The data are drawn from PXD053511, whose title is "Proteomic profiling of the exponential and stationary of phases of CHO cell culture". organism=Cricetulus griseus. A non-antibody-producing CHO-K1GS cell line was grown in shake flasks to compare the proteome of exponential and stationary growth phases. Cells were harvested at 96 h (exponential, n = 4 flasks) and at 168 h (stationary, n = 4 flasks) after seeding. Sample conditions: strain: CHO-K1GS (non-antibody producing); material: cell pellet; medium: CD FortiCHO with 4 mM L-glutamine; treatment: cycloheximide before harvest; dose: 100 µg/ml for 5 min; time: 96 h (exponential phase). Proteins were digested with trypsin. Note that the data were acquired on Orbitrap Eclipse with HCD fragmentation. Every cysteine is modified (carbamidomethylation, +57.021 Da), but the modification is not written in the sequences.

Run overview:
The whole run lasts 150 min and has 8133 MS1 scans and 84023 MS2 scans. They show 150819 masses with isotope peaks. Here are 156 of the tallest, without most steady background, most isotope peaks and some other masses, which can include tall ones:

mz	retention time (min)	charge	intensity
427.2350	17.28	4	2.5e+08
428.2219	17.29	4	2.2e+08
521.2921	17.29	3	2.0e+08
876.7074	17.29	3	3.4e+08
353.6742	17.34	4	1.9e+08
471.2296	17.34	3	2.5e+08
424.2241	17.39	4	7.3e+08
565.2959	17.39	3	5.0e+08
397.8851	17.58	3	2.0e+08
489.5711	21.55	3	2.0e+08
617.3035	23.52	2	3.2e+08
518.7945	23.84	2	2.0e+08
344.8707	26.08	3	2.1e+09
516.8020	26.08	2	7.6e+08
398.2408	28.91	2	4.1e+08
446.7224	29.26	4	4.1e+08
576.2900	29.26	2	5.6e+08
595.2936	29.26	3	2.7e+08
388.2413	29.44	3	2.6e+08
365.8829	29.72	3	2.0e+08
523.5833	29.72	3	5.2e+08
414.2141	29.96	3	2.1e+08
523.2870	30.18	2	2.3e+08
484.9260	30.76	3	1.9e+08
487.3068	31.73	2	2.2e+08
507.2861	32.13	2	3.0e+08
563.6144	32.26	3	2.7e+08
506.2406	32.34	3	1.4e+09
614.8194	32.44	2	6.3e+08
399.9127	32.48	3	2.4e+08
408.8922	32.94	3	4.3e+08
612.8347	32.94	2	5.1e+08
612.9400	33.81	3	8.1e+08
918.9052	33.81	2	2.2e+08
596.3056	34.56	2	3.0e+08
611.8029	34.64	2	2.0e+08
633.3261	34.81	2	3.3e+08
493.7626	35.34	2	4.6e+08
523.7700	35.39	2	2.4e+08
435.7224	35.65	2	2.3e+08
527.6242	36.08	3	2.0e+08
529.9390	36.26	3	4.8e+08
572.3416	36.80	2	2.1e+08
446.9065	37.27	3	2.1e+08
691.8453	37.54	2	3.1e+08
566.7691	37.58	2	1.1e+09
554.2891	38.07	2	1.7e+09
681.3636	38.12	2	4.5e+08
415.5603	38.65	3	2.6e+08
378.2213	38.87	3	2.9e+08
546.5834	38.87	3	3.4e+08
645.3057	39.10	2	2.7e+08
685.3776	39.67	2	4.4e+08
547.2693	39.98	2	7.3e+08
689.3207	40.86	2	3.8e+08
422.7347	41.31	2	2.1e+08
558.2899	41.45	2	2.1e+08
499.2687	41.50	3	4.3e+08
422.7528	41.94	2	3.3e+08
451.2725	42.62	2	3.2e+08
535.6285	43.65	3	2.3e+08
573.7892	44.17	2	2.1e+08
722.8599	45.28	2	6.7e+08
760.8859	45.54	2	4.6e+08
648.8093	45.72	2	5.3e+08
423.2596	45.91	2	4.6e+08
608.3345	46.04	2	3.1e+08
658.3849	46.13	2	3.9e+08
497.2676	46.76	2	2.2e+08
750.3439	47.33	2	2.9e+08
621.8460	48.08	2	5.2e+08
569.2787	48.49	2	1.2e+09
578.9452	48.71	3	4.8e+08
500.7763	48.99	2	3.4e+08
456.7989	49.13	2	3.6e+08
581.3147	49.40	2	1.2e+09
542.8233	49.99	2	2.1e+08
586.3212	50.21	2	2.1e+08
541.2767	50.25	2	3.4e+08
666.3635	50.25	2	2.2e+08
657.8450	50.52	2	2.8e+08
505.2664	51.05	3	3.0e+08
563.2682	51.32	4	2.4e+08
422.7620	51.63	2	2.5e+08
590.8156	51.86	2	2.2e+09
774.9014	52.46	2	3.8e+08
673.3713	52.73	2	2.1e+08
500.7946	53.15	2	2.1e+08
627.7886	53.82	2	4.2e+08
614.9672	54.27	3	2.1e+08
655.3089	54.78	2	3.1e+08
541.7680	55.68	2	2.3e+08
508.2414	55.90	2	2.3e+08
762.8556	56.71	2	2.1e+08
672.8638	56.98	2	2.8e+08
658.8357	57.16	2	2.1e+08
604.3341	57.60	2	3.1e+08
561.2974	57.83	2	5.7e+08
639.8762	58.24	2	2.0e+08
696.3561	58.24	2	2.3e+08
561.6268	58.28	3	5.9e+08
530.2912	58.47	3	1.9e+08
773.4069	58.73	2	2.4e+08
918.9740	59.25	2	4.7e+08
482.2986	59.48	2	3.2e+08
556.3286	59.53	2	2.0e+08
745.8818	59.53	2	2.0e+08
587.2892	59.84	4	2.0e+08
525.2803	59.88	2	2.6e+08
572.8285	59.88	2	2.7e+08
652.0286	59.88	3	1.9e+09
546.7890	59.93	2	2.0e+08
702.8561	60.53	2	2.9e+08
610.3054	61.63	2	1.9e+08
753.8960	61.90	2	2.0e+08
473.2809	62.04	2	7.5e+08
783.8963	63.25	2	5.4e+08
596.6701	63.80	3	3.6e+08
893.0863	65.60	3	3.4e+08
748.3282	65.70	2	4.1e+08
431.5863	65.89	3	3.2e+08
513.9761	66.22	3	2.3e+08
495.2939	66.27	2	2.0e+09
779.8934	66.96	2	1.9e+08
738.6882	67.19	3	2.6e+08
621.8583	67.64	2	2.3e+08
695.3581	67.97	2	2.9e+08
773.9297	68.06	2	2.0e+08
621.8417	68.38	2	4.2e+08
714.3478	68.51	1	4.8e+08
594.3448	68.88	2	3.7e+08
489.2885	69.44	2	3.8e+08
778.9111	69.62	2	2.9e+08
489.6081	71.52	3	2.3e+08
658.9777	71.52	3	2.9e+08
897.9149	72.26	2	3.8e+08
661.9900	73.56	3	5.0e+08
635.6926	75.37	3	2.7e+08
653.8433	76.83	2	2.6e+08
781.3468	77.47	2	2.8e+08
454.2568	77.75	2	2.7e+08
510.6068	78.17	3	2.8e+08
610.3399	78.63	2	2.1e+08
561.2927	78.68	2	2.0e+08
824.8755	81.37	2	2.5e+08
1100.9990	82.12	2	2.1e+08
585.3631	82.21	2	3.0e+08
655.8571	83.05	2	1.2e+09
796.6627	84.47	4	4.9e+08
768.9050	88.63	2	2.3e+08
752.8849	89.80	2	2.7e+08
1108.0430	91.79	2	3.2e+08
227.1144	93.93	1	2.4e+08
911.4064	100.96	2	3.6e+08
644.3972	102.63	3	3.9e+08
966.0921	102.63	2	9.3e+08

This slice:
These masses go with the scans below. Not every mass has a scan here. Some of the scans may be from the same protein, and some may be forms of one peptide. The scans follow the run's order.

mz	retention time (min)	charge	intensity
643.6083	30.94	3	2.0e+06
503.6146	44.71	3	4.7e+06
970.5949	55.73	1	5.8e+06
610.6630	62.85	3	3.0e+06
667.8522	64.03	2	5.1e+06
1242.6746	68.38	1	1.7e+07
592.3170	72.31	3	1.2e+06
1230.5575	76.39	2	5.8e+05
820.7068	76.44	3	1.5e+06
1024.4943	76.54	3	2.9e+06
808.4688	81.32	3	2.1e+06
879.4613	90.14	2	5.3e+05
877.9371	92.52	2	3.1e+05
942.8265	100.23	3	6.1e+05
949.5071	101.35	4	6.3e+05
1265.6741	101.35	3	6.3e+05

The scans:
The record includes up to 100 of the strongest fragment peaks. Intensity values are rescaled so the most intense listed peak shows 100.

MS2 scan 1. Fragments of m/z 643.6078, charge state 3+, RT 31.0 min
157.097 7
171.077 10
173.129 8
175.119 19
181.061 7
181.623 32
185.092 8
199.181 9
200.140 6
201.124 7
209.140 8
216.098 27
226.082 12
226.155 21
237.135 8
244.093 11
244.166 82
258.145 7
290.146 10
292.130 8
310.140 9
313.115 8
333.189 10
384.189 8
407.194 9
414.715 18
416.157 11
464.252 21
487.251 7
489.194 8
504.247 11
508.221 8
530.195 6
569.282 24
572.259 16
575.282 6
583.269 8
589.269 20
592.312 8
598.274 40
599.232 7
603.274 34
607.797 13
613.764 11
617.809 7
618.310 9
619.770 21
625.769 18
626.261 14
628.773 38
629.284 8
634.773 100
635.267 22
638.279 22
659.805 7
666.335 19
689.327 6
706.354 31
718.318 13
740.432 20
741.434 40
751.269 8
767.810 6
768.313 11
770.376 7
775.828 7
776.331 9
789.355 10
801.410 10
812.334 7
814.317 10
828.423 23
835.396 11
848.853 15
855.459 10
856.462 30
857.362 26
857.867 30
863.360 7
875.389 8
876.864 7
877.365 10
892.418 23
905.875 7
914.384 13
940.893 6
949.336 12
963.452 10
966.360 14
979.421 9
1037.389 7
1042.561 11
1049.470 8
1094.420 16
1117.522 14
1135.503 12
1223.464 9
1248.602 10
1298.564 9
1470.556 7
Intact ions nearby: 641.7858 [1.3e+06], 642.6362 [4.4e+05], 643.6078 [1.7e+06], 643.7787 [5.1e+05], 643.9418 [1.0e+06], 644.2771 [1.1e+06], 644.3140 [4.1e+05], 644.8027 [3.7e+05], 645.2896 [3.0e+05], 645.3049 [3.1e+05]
Explained peaks: y2 244.166 | y6 706.354 | y15 2+ M+1 857.867 | b2 216.098 | y15 2+ 857.362 | y8 892.418 | y2-H2O 226.155 | y4 464.252 | b10 1094.420 | y15-NH3 2+ 848.853 | b8 966.360 | y16 2+ 914.384 | y13 2+ 718.318 | y11 1135.503 | b8-NH3 949.336 | internal-YDH 416.157 | internal-GDA 244.093 | y7 835.396 | y9 963.452 | y12 1298.564 | b11 1223.464 | y14 2+ M+1 776.331 | y8-NH3 875.389 | y5 592.312 | b9 1037.389 | y14 2+ 775.828 | y16-NH3 2+ 905.875 | y6-NH3 689.327 | y5-NH3 575.282
Best candidate: TNYDHYGDAGENQGYPK
Assignment confidence: 99%

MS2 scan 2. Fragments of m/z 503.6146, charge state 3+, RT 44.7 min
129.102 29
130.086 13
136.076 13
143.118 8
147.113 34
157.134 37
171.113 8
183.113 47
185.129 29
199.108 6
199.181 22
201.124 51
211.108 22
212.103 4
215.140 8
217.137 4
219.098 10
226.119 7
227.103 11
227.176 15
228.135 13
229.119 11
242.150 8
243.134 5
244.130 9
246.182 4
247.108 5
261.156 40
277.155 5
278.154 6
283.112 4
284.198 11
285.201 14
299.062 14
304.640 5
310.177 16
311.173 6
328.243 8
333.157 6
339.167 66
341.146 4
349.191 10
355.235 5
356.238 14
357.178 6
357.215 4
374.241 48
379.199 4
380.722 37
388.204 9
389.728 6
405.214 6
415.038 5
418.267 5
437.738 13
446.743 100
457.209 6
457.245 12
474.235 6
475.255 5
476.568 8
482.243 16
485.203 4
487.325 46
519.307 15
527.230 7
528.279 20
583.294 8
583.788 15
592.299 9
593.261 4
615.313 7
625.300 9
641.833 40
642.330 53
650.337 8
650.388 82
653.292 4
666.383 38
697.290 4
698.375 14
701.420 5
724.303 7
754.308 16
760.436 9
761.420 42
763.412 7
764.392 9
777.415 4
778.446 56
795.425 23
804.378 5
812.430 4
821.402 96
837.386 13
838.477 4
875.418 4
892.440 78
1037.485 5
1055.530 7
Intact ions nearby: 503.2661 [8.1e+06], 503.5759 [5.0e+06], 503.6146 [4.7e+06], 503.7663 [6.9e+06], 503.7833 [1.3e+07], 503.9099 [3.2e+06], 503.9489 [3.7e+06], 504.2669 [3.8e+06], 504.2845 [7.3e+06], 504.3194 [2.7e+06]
Explained peaks: y12 2+ M+1 642.330 | y12 2+ 641.833 | y1 147.113 | y1-H2O 129.102 | a2 199.181 | b2 227.176 | y11-NH3 2+ 583.788 | y13 2+ 698.375 | y1-NH3 130.086 | y11 2+ 592.299 | y11-H2O 2+ 583.294 | y10 1055.530 | y7 701.420 | y8 838.477 | y2 246.182
Best candidate: ILVQGCHAAAELVK
Assignment confidence: 90%
Probably mixed in: EVQYLLNK, 2+, precursor 503.78. Ions: b2 229.119 | y2 261.156 | b3 357.178 | y3 374.241 | y4 487.325 | y5 650.388 | y6 778.446

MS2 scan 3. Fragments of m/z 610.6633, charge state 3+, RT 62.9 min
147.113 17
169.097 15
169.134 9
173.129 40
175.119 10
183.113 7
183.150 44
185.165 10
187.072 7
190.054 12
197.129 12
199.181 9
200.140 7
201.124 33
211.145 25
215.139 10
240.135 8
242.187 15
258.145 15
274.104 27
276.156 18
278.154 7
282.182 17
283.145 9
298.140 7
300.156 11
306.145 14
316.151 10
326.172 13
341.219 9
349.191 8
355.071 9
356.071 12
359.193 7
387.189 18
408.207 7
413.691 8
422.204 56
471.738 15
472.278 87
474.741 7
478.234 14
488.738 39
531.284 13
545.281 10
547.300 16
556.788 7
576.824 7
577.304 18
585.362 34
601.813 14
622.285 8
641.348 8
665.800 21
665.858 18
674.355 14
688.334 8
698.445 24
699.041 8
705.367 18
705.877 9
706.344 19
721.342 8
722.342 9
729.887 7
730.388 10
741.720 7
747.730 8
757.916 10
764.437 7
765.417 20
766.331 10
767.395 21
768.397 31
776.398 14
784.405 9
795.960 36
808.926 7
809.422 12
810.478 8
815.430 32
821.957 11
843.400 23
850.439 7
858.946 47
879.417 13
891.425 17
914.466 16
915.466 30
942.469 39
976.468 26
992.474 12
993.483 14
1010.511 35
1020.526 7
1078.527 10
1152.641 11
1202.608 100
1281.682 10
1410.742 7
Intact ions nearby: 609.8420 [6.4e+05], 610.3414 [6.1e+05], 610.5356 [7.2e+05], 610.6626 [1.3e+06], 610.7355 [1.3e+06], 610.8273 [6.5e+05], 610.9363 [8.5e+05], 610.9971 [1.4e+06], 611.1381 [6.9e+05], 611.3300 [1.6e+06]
Explained peaks: y11 1202.608 | y16 2+ 858.946 | a2 173.129 | b2 201.124 | y15 2+ 815.430 | b15-NH3 2+ 768.397 | internal-SDA 274.104 | y5 577.304 | b4 387.189 | y6 705.367 | y12 2+ 665.858 | y1 147.113 | y8 891.425 | y7 776.398 | y4 478.234 | y9 M+1 993.483 | y11 2+ 601.813 | y9 992.474 | internal-DAL 300.156 | y14 2+ 757.916 | b3 316.151 | y3 349.191 | y6-NH3 688.334 | y16-NH3 2+ 850.439 | y2 278.154 | a4 359.193 | b2-H2O 183.113 | b3-H2O 298.140
Best candidate: LSDALKPLTDAQVEAMK
Assignment confidence: 99%

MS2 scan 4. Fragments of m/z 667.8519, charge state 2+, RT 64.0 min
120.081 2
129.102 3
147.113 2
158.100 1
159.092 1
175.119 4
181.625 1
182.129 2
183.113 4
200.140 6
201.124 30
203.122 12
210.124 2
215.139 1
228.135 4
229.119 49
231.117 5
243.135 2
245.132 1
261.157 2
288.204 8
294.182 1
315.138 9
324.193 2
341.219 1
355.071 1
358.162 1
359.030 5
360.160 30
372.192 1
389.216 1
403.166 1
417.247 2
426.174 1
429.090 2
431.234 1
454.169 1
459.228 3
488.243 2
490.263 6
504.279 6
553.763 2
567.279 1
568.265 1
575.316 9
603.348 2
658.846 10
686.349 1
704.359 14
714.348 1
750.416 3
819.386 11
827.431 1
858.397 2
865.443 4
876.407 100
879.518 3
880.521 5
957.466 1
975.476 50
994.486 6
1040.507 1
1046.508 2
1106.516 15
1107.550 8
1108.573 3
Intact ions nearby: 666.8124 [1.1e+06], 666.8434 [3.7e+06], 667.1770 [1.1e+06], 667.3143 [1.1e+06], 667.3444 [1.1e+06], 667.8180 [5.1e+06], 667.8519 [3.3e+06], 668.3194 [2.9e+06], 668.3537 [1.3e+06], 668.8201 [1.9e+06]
Explained peaks: precursor-H2O 2+ 658.846 | y8 994.486 | a2 200.140 | y4 490.263 | y7 865.443 | b2 228.135 | y6 750.416 | y1-H2O 129.102 | F immonium 120.081 | y2 261.157 | y5 603.348 | y1 147.113 | b2-H2O 210.124 | b3-NH3 324.193 | y3-NH3 372.192 | b5-NH3 568.265 | b6-H2O 714.348 | y3 389.216 | b5-H2O 567.279 | b7-H2O 827.431 | b3 341.219
Best candidate: QVIEDFITQNK
Assignment confidence: 90%
Probably mixed in: DLMVGDEASELR, 2+, precursor 667.82. Ions: y1 175.119 | b2 229.119 | y2 288.204 | b3 360.160 | y3 417.247 | b4 459.228 | y4 504.279 | y5 575.316 | y6 704.359 | y7 819.386 | y8 876.407 | y9 975.476 | y10 1106.516

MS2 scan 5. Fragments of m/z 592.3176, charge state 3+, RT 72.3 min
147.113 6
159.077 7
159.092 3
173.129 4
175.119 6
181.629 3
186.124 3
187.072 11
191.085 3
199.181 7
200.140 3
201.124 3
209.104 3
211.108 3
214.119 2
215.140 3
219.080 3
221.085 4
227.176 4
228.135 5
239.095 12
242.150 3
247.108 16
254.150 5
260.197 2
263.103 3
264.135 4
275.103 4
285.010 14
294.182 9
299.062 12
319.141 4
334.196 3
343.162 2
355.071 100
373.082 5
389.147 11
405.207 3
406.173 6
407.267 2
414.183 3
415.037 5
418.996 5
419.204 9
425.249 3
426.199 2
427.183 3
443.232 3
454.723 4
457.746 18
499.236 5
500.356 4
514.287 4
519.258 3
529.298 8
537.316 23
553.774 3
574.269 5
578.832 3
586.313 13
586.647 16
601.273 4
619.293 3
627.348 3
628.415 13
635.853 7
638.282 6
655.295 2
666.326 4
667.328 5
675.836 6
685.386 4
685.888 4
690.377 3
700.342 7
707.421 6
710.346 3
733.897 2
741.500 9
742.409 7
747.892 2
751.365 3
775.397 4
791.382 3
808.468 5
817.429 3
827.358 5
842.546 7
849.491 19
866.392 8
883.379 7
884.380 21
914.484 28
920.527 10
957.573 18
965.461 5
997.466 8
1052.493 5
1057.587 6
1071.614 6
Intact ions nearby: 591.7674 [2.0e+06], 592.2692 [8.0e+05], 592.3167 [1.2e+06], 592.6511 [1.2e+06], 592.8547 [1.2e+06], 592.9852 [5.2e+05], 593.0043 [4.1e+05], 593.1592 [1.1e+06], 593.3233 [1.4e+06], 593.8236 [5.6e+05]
Explained peaks: y7 849.491 | precursor-H2O 3+ M+1 586.647 | precursor-H2O 3+ 586.313 | b3-NH3 389.147 | y8 920.527 | y2 294.182 | b7-H2O 2+ 419.204 | y9 2+ 529.298 | b6-H2O 700.342 | y13 2+ 742.409 | y11 2+ 635.853 | y1 147.113 | y9 1057.587 | b12-H2O 2+ 675.836 | b3 406.173 | y12 2+ M+1 685.888 | b2-NH3 275.103 | b8-H2O 2+ 454.723 | b5-H2O 601.273 | y12 2+ 685.386 | a2 264.135 | internal-PTML 443.232 | y7 2+ 425.249 | y10 2+ 578.832 | b10-H2O 2+ 553.774 | y3 407.267 | y13-NH3 2+ 733.897
Best candidate: QYNVNVHAPTMLIFK
Assignment confidence: 99%
Probably mixed in: LNDTIQLLVR, 2+, precursor 592.86. Ions: y1 175.119 | b2 228.135 | b3 343.162 | y4 500.356 | y5 628.415 | y6 741.500 | y7 842.546 | y8 957.573 | y9 1071.614

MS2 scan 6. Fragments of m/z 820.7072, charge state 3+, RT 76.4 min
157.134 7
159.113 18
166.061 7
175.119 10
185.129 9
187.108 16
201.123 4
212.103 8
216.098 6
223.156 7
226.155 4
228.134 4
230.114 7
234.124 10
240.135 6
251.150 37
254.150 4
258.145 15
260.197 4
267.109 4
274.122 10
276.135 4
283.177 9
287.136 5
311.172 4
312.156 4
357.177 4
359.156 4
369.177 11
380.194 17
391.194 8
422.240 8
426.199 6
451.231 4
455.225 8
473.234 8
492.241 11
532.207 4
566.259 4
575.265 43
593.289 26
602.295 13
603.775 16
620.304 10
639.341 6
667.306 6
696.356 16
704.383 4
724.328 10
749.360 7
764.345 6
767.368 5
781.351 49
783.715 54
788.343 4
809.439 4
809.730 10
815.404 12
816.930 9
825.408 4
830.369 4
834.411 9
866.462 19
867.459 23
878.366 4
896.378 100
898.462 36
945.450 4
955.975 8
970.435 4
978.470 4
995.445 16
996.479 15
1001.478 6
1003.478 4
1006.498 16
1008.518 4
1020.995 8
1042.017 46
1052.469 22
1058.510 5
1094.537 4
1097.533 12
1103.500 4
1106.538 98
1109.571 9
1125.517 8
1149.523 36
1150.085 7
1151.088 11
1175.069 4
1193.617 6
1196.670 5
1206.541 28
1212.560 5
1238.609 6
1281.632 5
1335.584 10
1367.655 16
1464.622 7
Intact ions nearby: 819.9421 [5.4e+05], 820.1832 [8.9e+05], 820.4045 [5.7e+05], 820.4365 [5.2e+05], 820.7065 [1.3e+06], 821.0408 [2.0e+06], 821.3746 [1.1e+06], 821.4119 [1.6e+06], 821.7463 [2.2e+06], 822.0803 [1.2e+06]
Explained peaks: y8 896.378 | y7 781.351 | y11 2+ 575.265 | y11 1149.523 | y12 1206.541 | y5 593.289 | y10 1052.469 | a2 159.113 | y9 995.445 | y12 2+ 603.775 | b2 187.108 | b3 258.145 | b9 996.479 | b6-H2O 602.295 | a10 1097.533 | internal-PGVD 369.177 | y4 492.241 | y6 724.328 | y1 175.119 | y13 1335.584 | b6 620.304 | b5-H2O 455.225 | internal-GPG 212.103 | b10 1125.517 | b5 473.234 | y3 391.194 | y14 1464.622 | internal-TQ 230.114 | b7-H2O 749.360 | internal-PGVDG 426.199 | b3-H2O 240.135 | internal-SQ 216.098 | b7 767.368 | y2-NH3 287.136 | y8-H2O 878.366 | b9-H2O 978.470 | internal-QF 276.135 | internal-PGV 254.150 | internal-TQE 359.156 | internal-GPGV 311.172 | y11-H2O 2+ 566.259
Best candidate: SVASQFFTQEEGPGVDGMTTSER
Assignment confidence: 99%
Probably mixed in: LHEATDYPWRPTLSPFEFQK, 3+, precursor 821.41. Ions: b2 251.150 | b3 380.194 | y3 422.240 | b4 451.231 | b6 667.306 | b7 830.369 | y10 1193.617

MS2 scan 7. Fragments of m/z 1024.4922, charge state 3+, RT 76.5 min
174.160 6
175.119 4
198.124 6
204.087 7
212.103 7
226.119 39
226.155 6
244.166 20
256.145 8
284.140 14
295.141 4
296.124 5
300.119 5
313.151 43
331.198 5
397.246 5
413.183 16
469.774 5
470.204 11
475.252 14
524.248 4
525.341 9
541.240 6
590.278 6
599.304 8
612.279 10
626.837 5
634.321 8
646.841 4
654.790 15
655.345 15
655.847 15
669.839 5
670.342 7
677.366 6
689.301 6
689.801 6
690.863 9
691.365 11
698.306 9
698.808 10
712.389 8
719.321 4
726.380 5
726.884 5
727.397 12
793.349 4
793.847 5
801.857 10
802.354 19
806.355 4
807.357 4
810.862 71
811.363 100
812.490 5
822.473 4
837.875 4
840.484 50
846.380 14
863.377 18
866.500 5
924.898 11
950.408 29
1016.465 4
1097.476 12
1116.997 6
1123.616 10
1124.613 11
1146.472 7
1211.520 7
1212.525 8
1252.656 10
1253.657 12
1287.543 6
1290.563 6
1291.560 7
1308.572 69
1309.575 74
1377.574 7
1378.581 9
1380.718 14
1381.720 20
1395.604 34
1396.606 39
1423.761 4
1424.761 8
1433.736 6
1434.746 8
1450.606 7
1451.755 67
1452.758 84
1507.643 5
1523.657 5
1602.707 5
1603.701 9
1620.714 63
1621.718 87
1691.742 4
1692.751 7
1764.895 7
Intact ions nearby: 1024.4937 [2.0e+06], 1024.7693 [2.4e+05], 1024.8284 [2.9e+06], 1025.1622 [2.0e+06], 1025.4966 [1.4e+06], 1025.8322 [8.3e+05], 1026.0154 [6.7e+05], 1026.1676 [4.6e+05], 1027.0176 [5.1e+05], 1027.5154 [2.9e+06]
Explained peaks: y16 2+ M+1 811.363 | y16 M+1 1621.718 | b14 M+1 1452.758 | y13 M+1 1309.575 | y16 2+ 810.862 | y13 1308.572 | b14 1451.755 | y16 1620.714 | b8 840.484 | internal-PQS 313.151 | y14 M+1 1396.606 | internal-PQ 226.119 | y14 1395.604 | y10 950.408 | b13 M+1 1381.720 | y2 244.166 | y16-NH3 2+ 802.354 | y9 863.377 | internal-PWE 413.183 | y13 2+ 654.790 | b12 2+ M+1 655.847 | b12 2+ 655.345 | y5 475.252 | b13 1380.718 | y17 2+ 846.380 | internal-PW 284.140 | b7 727.397 | b11 M+1 1253.657 | y11 1097.476 | b13 2+ M+1 691.365 | b10 M+1 1124.613 | internal-PWEG 470.204 | b11 1252.656 | y16-H2O 2+ 801.857 | b10 1123.616 | internal-PWEGAA 612.279 | y14 2+ M+1 698.808 | y14 2+ 698.306 | b13 2+ 690.863 | b5 525.341 | y14-NH3 1378.581 | y16-NH3 1603.701 | internal-PSLVSD 599.304 | b14-H2O M+1 1434.746 | y12 M+1 1212.525 | internal-PW-CO 256.145 | y13-H2O M+1 1291.560 | y17 M+1 1692.751 | y12 1211.520 | internal-PN 212.103 | b2 226.155 | y14-H2O 2+ M+1 689.801 | internal-PQ-CO 198.124 | internal-PWEGA 541.240 | y6 590.278 | b14-H2O 1433.736 | y14-H2O 2+ 689.301 | y13-H2O 1290.563 | internal-PSLV 397.246 | y16-H2O 1602.707 | a8 812.490 | b11 2+ 626.837 | b14 2+ M+1 726.884 | y15 1523.657 | y3 331.198 | b14 2+ 726.380 | y7 719.321 | a14 1423.761 | b8-H2O 822.473 | internal-PQS-H2O 295.141 | internal-PQSPN 524.248 | y17 1691.742 | y8 806.355 | y8 M+1 807.357
Best candidate: KPSLVSDLPWEGAAPQSPNFSGSEDSGSPK
Assignment confidence: 99%

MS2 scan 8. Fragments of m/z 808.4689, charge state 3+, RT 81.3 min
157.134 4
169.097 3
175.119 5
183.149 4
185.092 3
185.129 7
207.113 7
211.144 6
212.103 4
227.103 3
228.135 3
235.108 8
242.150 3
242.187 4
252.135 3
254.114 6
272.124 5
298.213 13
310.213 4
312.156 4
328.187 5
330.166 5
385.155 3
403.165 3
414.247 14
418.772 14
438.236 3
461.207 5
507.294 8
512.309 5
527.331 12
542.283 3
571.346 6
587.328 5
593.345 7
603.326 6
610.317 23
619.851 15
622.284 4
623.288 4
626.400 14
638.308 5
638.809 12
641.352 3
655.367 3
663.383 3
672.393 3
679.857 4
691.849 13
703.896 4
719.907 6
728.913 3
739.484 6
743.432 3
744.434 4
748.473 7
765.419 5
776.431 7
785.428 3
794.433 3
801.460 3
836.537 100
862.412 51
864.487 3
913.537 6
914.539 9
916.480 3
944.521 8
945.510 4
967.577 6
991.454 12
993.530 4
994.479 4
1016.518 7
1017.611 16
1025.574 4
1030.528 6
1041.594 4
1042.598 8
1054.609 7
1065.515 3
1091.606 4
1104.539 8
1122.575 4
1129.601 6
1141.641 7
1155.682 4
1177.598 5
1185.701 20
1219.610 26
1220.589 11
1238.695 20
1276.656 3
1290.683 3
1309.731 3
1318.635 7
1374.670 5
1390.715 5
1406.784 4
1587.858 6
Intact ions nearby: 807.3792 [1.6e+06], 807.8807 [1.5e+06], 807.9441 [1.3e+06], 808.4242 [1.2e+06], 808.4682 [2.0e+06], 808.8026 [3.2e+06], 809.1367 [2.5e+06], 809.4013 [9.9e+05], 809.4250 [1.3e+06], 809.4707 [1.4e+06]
Explained peaks: y8 836.537 | y12 1238.695 | b13 1185.701 | b11 1017.611 | y12 2+ 619.851 | y4 414.247 | y8 2+ 418.772 | y6 626.400 | y5 527.331 | internal-PPGVGV 507.294 | y10 1054.609 | b8 748.473 | y11 1141.641 | y7 739.484 | b17 1587.858 | y9 967.577 | internal-PSS-H2O 254.114 | b16-H2O 2+ 719.907 | internal-PL 211.144 | y1 175.119 | internal-PSS 272.124 | y14 2+ 703.896 | internal-PL-CO 183.149 | y23 2+ 1091.606 | y14 1406.784 | b2 242.187 | internal-PLV 310.213 | internal-PSSM 403.165 | internal-PTAPA 438.236 | internal-AP 169.097 | b17-H2O 2+ 785.428 | b16 2+ 728.913 | internal-PPG 252.135 | b17 2+ 794.433 | internal-PS 185.092 | y13 2+ 655.367 | y13 1309.731
Best candidate: LKPPGVGVPTAPAPSSMPLVLPAAR
Assignment confidence: 99%
Probably mixed in: AILVDLEPGTMDSVR, 2+, precursor 808.42. Ions: b2 185.129 | b3 298.213 | b5 512.309 | y8 862.412 | y9 991.454 | y10 1104.539 | y12 1318.635

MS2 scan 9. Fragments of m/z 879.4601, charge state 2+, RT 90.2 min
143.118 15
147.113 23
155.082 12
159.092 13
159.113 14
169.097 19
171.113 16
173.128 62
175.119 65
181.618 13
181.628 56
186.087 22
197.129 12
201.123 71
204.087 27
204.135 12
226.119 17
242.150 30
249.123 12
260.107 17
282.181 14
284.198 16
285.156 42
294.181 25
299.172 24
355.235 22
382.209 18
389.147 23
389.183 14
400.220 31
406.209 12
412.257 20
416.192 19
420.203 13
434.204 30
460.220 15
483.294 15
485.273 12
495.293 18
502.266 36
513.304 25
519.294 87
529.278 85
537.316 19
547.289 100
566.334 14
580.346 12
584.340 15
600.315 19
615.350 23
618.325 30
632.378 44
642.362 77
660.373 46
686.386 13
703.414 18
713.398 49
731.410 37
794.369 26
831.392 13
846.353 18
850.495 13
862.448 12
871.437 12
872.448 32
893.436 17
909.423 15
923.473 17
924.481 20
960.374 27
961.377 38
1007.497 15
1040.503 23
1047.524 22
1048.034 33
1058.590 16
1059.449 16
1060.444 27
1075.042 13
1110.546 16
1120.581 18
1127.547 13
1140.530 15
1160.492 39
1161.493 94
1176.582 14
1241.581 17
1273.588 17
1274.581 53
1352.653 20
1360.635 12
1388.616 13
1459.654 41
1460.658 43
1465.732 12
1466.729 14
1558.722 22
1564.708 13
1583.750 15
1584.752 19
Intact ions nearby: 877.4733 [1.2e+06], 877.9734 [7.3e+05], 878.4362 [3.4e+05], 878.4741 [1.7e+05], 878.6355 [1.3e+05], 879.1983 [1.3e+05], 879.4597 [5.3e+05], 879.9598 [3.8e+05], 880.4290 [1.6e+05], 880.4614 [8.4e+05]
Explained peaks: y2 294.181 | b3 389.147 | y1 147.113 | b8 909.423
Best candidate: [Gln->pyro-Glu]-QYNVNVHAPTMLIFK
Assignment confidence: 50%
Probably mixed in: TVVGQITVDMMYGGMR, 2+, precursor 879.43. Ions: y1 175.119 | b2 201.123 | y4 420.203 | b5 485.273 | y8 960.374 | y9 1059.449 | y10 1160.492

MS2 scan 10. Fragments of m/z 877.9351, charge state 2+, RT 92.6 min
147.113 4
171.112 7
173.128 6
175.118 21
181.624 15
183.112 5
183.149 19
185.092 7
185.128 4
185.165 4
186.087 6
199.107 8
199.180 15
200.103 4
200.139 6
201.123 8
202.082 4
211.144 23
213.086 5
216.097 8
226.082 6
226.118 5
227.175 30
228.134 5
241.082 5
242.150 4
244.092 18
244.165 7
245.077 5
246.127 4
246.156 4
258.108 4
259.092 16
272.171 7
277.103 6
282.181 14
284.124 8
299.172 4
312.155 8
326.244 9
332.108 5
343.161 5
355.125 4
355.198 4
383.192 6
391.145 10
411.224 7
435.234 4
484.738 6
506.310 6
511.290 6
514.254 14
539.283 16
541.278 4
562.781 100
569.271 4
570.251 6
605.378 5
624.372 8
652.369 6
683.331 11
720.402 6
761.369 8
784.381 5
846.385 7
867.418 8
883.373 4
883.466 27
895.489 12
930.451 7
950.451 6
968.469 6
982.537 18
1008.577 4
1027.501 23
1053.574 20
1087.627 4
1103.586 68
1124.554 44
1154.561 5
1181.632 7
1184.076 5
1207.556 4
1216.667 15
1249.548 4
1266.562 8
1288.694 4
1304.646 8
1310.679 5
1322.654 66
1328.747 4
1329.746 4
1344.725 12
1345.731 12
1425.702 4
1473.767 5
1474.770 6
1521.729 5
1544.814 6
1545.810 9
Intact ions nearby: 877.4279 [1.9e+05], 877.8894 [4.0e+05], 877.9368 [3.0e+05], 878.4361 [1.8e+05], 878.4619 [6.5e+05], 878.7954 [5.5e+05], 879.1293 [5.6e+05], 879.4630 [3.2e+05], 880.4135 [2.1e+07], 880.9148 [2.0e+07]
Explained peaks: y7 883.466 | y1 175.118 | y9 1053.574 | y8 982.537 | b3-H2O 312.155 | b2 201.123 | y10 1181.632 | a2 173.128 | y6 720.402 | y4 506.310 | y5 605.378 | b2-H2O 183.112 | y11 1310.679 | b11 1249.548 | y12 1425.702 | y2 246.156
Best candidate: LSEDEQAVYDVFLAR
Assignment confidence: 90%

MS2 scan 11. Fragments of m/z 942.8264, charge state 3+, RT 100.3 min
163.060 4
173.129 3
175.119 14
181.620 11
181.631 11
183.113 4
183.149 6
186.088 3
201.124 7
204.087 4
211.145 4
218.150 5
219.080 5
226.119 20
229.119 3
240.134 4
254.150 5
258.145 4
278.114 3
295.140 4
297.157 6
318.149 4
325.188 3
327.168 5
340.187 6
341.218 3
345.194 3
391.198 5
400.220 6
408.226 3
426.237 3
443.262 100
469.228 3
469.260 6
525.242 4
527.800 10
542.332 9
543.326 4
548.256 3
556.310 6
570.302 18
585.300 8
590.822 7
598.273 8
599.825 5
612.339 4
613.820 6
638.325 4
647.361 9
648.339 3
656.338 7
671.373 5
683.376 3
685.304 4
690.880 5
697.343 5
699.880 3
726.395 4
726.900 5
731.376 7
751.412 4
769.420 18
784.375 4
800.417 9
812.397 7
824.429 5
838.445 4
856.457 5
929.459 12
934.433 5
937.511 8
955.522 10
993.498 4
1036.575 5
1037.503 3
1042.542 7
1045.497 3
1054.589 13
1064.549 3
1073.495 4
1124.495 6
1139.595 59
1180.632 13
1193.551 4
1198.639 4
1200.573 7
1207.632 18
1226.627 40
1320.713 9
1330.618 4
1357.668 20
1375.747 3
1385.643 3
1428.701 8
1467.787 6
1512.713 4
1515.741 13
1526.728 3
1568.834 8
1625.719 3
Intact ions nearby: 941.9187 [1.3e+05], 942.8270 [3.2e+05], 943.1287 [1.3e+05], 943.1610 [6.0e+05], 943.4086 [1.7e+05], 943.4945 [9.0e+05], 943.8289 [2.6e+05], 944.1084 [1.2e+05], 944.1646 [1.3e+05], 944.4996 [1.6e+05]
Explained peaks: y4 443.262 | y10 1139.595 | y11 1226.627 | internal-PQ 226.119 | y12 1357.668 | b8 769.420 | y10 2+ 570.302 | b11 1054.589 | y14 1515.741 | b13-H2O 1180.632 | y8 929.459 | b10 955.522 | y7 800.417 | y5 542.332 | b10-H2O 937.511 | internal-PLEEE 598.273 | y13 1428.701 | b6 585.300 | b2 201.124 | b7 656.338 | y9 1042.542 | b4 400.220 | y11 2+ 613.820 | internal-PQA 297.157 | internal-PL-CO 183.149 | internal-PLE 340.187 | b11-H2O 1036.575 | internal-PLEEEV 697.343 | y6 671.373 | internal-MS 219.080 | b9 856.457 | y2 218.150 | b3-H2O 254.150 | b7-H2O 638.325 | b13 1198.639 | b8-H2O 751.412 | b9-H2O 838.445 | internal-PL 211.145 | b2-H2O 183.113 | internal-GSL 258.145 | internal-GSL-H2O 240.134 | internal-PLEE 469.228 | internal-EV 229.119 | internal-VPQ 325.188 | internal-QG 186.088 | a2 173.129 | y4-NH3 426.237
Best candidate: LSAQGQAISVVGSLSAMSPLEEEVPQAK
Assignment confidence: 99%

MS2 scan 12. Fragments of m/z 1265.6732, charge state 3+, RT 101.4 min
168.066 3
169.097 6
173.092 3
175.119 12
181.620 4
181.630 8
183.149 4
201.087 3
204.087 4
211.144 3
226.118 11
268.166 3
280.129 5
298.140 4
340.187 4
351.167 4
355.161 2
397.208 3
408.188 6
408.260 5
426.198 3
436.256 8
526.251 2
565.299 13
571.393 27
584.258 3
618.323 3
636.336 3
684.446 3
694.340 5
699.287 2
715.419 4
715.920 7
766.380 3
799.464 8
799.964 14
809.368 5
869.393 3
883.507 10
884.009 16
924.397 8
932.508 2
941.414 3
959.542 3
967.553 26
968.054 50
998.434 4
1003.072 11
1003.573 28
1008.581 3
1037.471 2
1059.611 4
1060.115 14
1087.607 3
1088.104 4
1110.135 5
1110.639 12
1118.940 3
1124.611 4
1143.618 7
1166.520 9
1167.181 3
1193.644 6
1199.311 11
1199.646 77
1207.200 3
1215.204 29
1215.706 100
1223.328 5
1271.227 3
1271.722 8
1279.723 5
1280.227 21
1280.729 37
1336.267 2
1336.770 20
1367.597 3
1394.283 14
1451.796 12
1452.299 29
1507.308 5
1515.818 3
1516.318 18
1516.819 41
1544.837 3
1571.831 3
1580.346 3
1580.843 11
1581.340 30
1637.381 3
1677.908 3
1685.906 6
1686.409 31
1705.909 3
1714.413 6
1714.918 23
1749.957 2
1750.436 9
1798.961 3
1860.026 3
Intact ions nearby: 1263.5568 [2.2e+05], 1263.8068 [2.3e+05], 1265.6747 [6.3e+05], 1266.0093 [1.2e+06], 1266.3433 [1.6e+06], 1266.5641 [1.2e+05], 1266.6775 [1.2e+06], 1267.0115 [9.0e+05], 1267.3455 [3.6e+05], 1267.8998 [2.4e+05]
Explained peaks: y19 2+ M+1 968.054 | y30 2+ M+2 1581.340 | y24 2+ 1215.204 | y5 571.393 | y19 2+ 967.553 | y17 2+ M+1 884.009 | y15 2+ M+1 799.964 | y1 175.119 | y22 2+ M+1 1110.639 | y30 2+ M+1 1580.843 | y20 2+ 1003.072 | y17 2+ 883.507 | y15 2+ 799.464 | y13 2+ M+1 715.920 | b5-H2O 408.188 | y25 2+ 1279.723 | y22 2+ 1110.135 | y29-NH3 2+ 1507.308 | b3-H2O 280.129 | y13 2+ 715.419 | b4-H2O 351.167 | b3 298.140 | y21 2+ 1059.611 | y30-NH3 2+ 1571.831 | b2 201.087 | b7 636.336 | b5 426.198 | y30 2+ 1580.346 | y29 2+ 1515.818 | y9 1008.581 | a2 173.092 | b7-H2O 618.323 | y26 2+ 1336.267
Best candidate: EAPAGPLEEDDLEPLTLAPAPAPAPAPRPPQDLIGLR
Assignment confidence: 99%

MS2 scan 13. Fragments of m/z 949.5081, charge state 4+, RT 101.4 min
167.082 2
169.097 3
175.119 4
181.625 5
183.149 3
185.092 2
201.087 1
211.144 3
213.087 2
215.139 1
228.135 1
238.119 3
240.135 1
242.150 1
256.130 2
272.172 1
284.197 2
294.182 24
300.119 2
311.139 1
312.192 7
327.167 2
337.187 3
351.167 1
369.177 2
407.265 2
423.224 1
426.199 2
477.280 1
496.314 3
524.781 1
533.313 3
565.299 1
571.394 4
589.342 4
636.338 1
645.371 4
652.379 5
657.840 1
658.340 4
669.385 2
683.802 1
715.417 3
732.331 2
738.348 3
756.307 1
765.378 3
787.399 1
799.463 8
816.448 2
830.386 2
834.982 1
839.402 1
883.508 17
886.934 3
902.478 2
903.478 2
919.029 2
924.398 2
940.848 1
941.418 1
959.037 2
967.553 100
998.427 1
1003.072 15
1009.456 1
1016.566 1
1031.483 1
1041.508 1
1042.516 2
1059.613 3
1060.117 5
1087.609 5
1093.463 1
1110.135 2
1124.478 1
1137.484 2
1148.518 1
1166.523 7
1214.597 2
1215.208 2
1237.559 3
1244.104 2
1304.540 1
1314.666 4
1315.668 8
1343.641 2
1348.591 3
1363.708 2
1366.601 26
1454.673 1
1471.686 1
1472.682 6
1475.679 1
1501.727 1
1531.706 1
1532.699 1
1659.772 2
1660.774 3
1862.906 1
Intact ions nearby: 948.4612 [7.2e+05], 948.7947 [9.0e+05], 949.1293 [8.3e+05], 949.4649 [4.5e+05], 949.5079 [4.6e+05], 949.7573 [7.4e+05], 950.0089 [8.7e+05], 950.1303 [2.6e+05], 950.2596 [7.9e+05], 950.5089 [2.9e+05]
The same neutral mass as scan 12, at another charge and at about the same time. Recurring here: scan 12's y13 2+, y15 2+, y17 2+, y19 2+, y20 2+, y21 2+, y22 2+ and y24 2+.
Explained peaks: y19 2+ 967.553 | b13 1366.601 | internal-PLT-H2O 294.182 | y17 2+ 883.508 | y20 2+ 1003.072 | y15 2+ 799.463 | internal-PLT 312.192 | y21 2+ M+1 1060.117 | y17 3+ 589.342 | y5 571.394 | y1 175.119 | y19 3+ 645.371 | y15 3+ 533.313 | b8 765.378 | b12 1237.559 | y21 2+ 1059.613 | internal-AP 169.097 | b13-H2O 1348.591 | internal-PL 211.144 | internal-PL-CO 183.149 | internal-PLTLA 496.314 | b16-H2O M+1 1660.774 | internal-APAP 337.187 | y13 2+ 715.417 | y18 2+ 919.029 | y22 2+ 1110.135 | internal-LIG 284.197 | b16-H2O 1659.772 | y24 2+ 1215.208 | b4 369.177 | y19-NH3 2+ 959.037 | b5 426.199 | internal-LT 215.139 | internal-PAGPLE 565.299 | b7 636.338 | b11 1124.478 | b4-H2O 351.167 | b10 1009.456 | y16 2+ 834.982 | y13 3+ 477.280 | b2 201.087 | internal-APA 240.135
Best candidate: EAPAGPLEEDDLEPLTLAPAPAPAPAPRPPQDLIGLR
Assignment confidence: 99%

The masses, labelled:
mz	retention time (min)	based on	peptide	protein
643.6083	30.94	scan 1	TNYDHYGDAGENQGYPK	Dnajc16
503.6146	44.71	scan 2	ILVQGCHAAAELVK	Beta-2-syntrophin (A0A8C2MIW2)
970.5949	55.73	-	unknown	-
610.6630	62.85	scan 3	LSDALKPLTDAQVEAMK	Sympk
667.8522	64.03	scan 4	QVIEDFITQNK	Dnajc16
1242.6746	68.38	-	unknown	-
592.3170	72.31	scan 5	QYNVNVHAPTMLIFK	Dnajc16
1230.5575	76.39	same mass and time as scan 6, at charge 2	SVASQFFTQEEGPGVDGMTTSER	Sympk
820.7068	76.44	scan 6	SVASQFFTQEEGPGVDGMTTSER	Sympk
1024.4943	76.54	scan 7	KPSLVSDLPWEGAAPQSPNFSGSEDSGSPK	Beta-2-syntrophin (A0A8C2MIW2)
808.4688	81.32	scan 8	LKPPGVGVPTAPAPSSMPLVLPAAR	Sympk
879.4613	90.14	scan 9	[Gln->pyro-Glu]-QYNVNVHAPTMLIFK (only a guess)	Dnajc16, if the peptide is right
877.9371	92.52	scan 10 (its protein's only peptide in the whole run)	LSEDEQAVYDVFLAR	Ttf2 (rests on one peptide)
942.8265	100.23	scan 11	LSAQGQAISVVGSLSAMSPLEEEVPQAK	Sympk
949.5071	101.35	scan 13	EAPAGPLEEDDLEPLTLAPAPAPAPAPRPPQDLIGLR	Sympk
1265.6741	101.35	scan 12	EAPAGPLEEDDLEPLTLAPAPAPAPAPRPPQDLIGLR	Sympk

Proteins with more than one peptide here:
- Scans 1, 4 and 5: 3 peptides of DnaJ homolog subfamily C member 16 (Dnajc16, G3I956). These scans cover residues 87-103, 314-328 and 346-356 of its 772 residues. Scan 9 may belong here too.
- Scans 2 and 7: 2 peptides of Beta-2-syntrophin (A0A8C2MIW2). These scans cover residues 198-227 and 423-436 of its 532 residues.
- Scans 3, 6, 8, 11, 12 and 13: 5 peptides of Symplekin (Sympk, A0A9J7JRV5). These scans cover residues 13-35, 505-532, 558-574, 1122-1158 and 1175-1199 of its 1295 residues.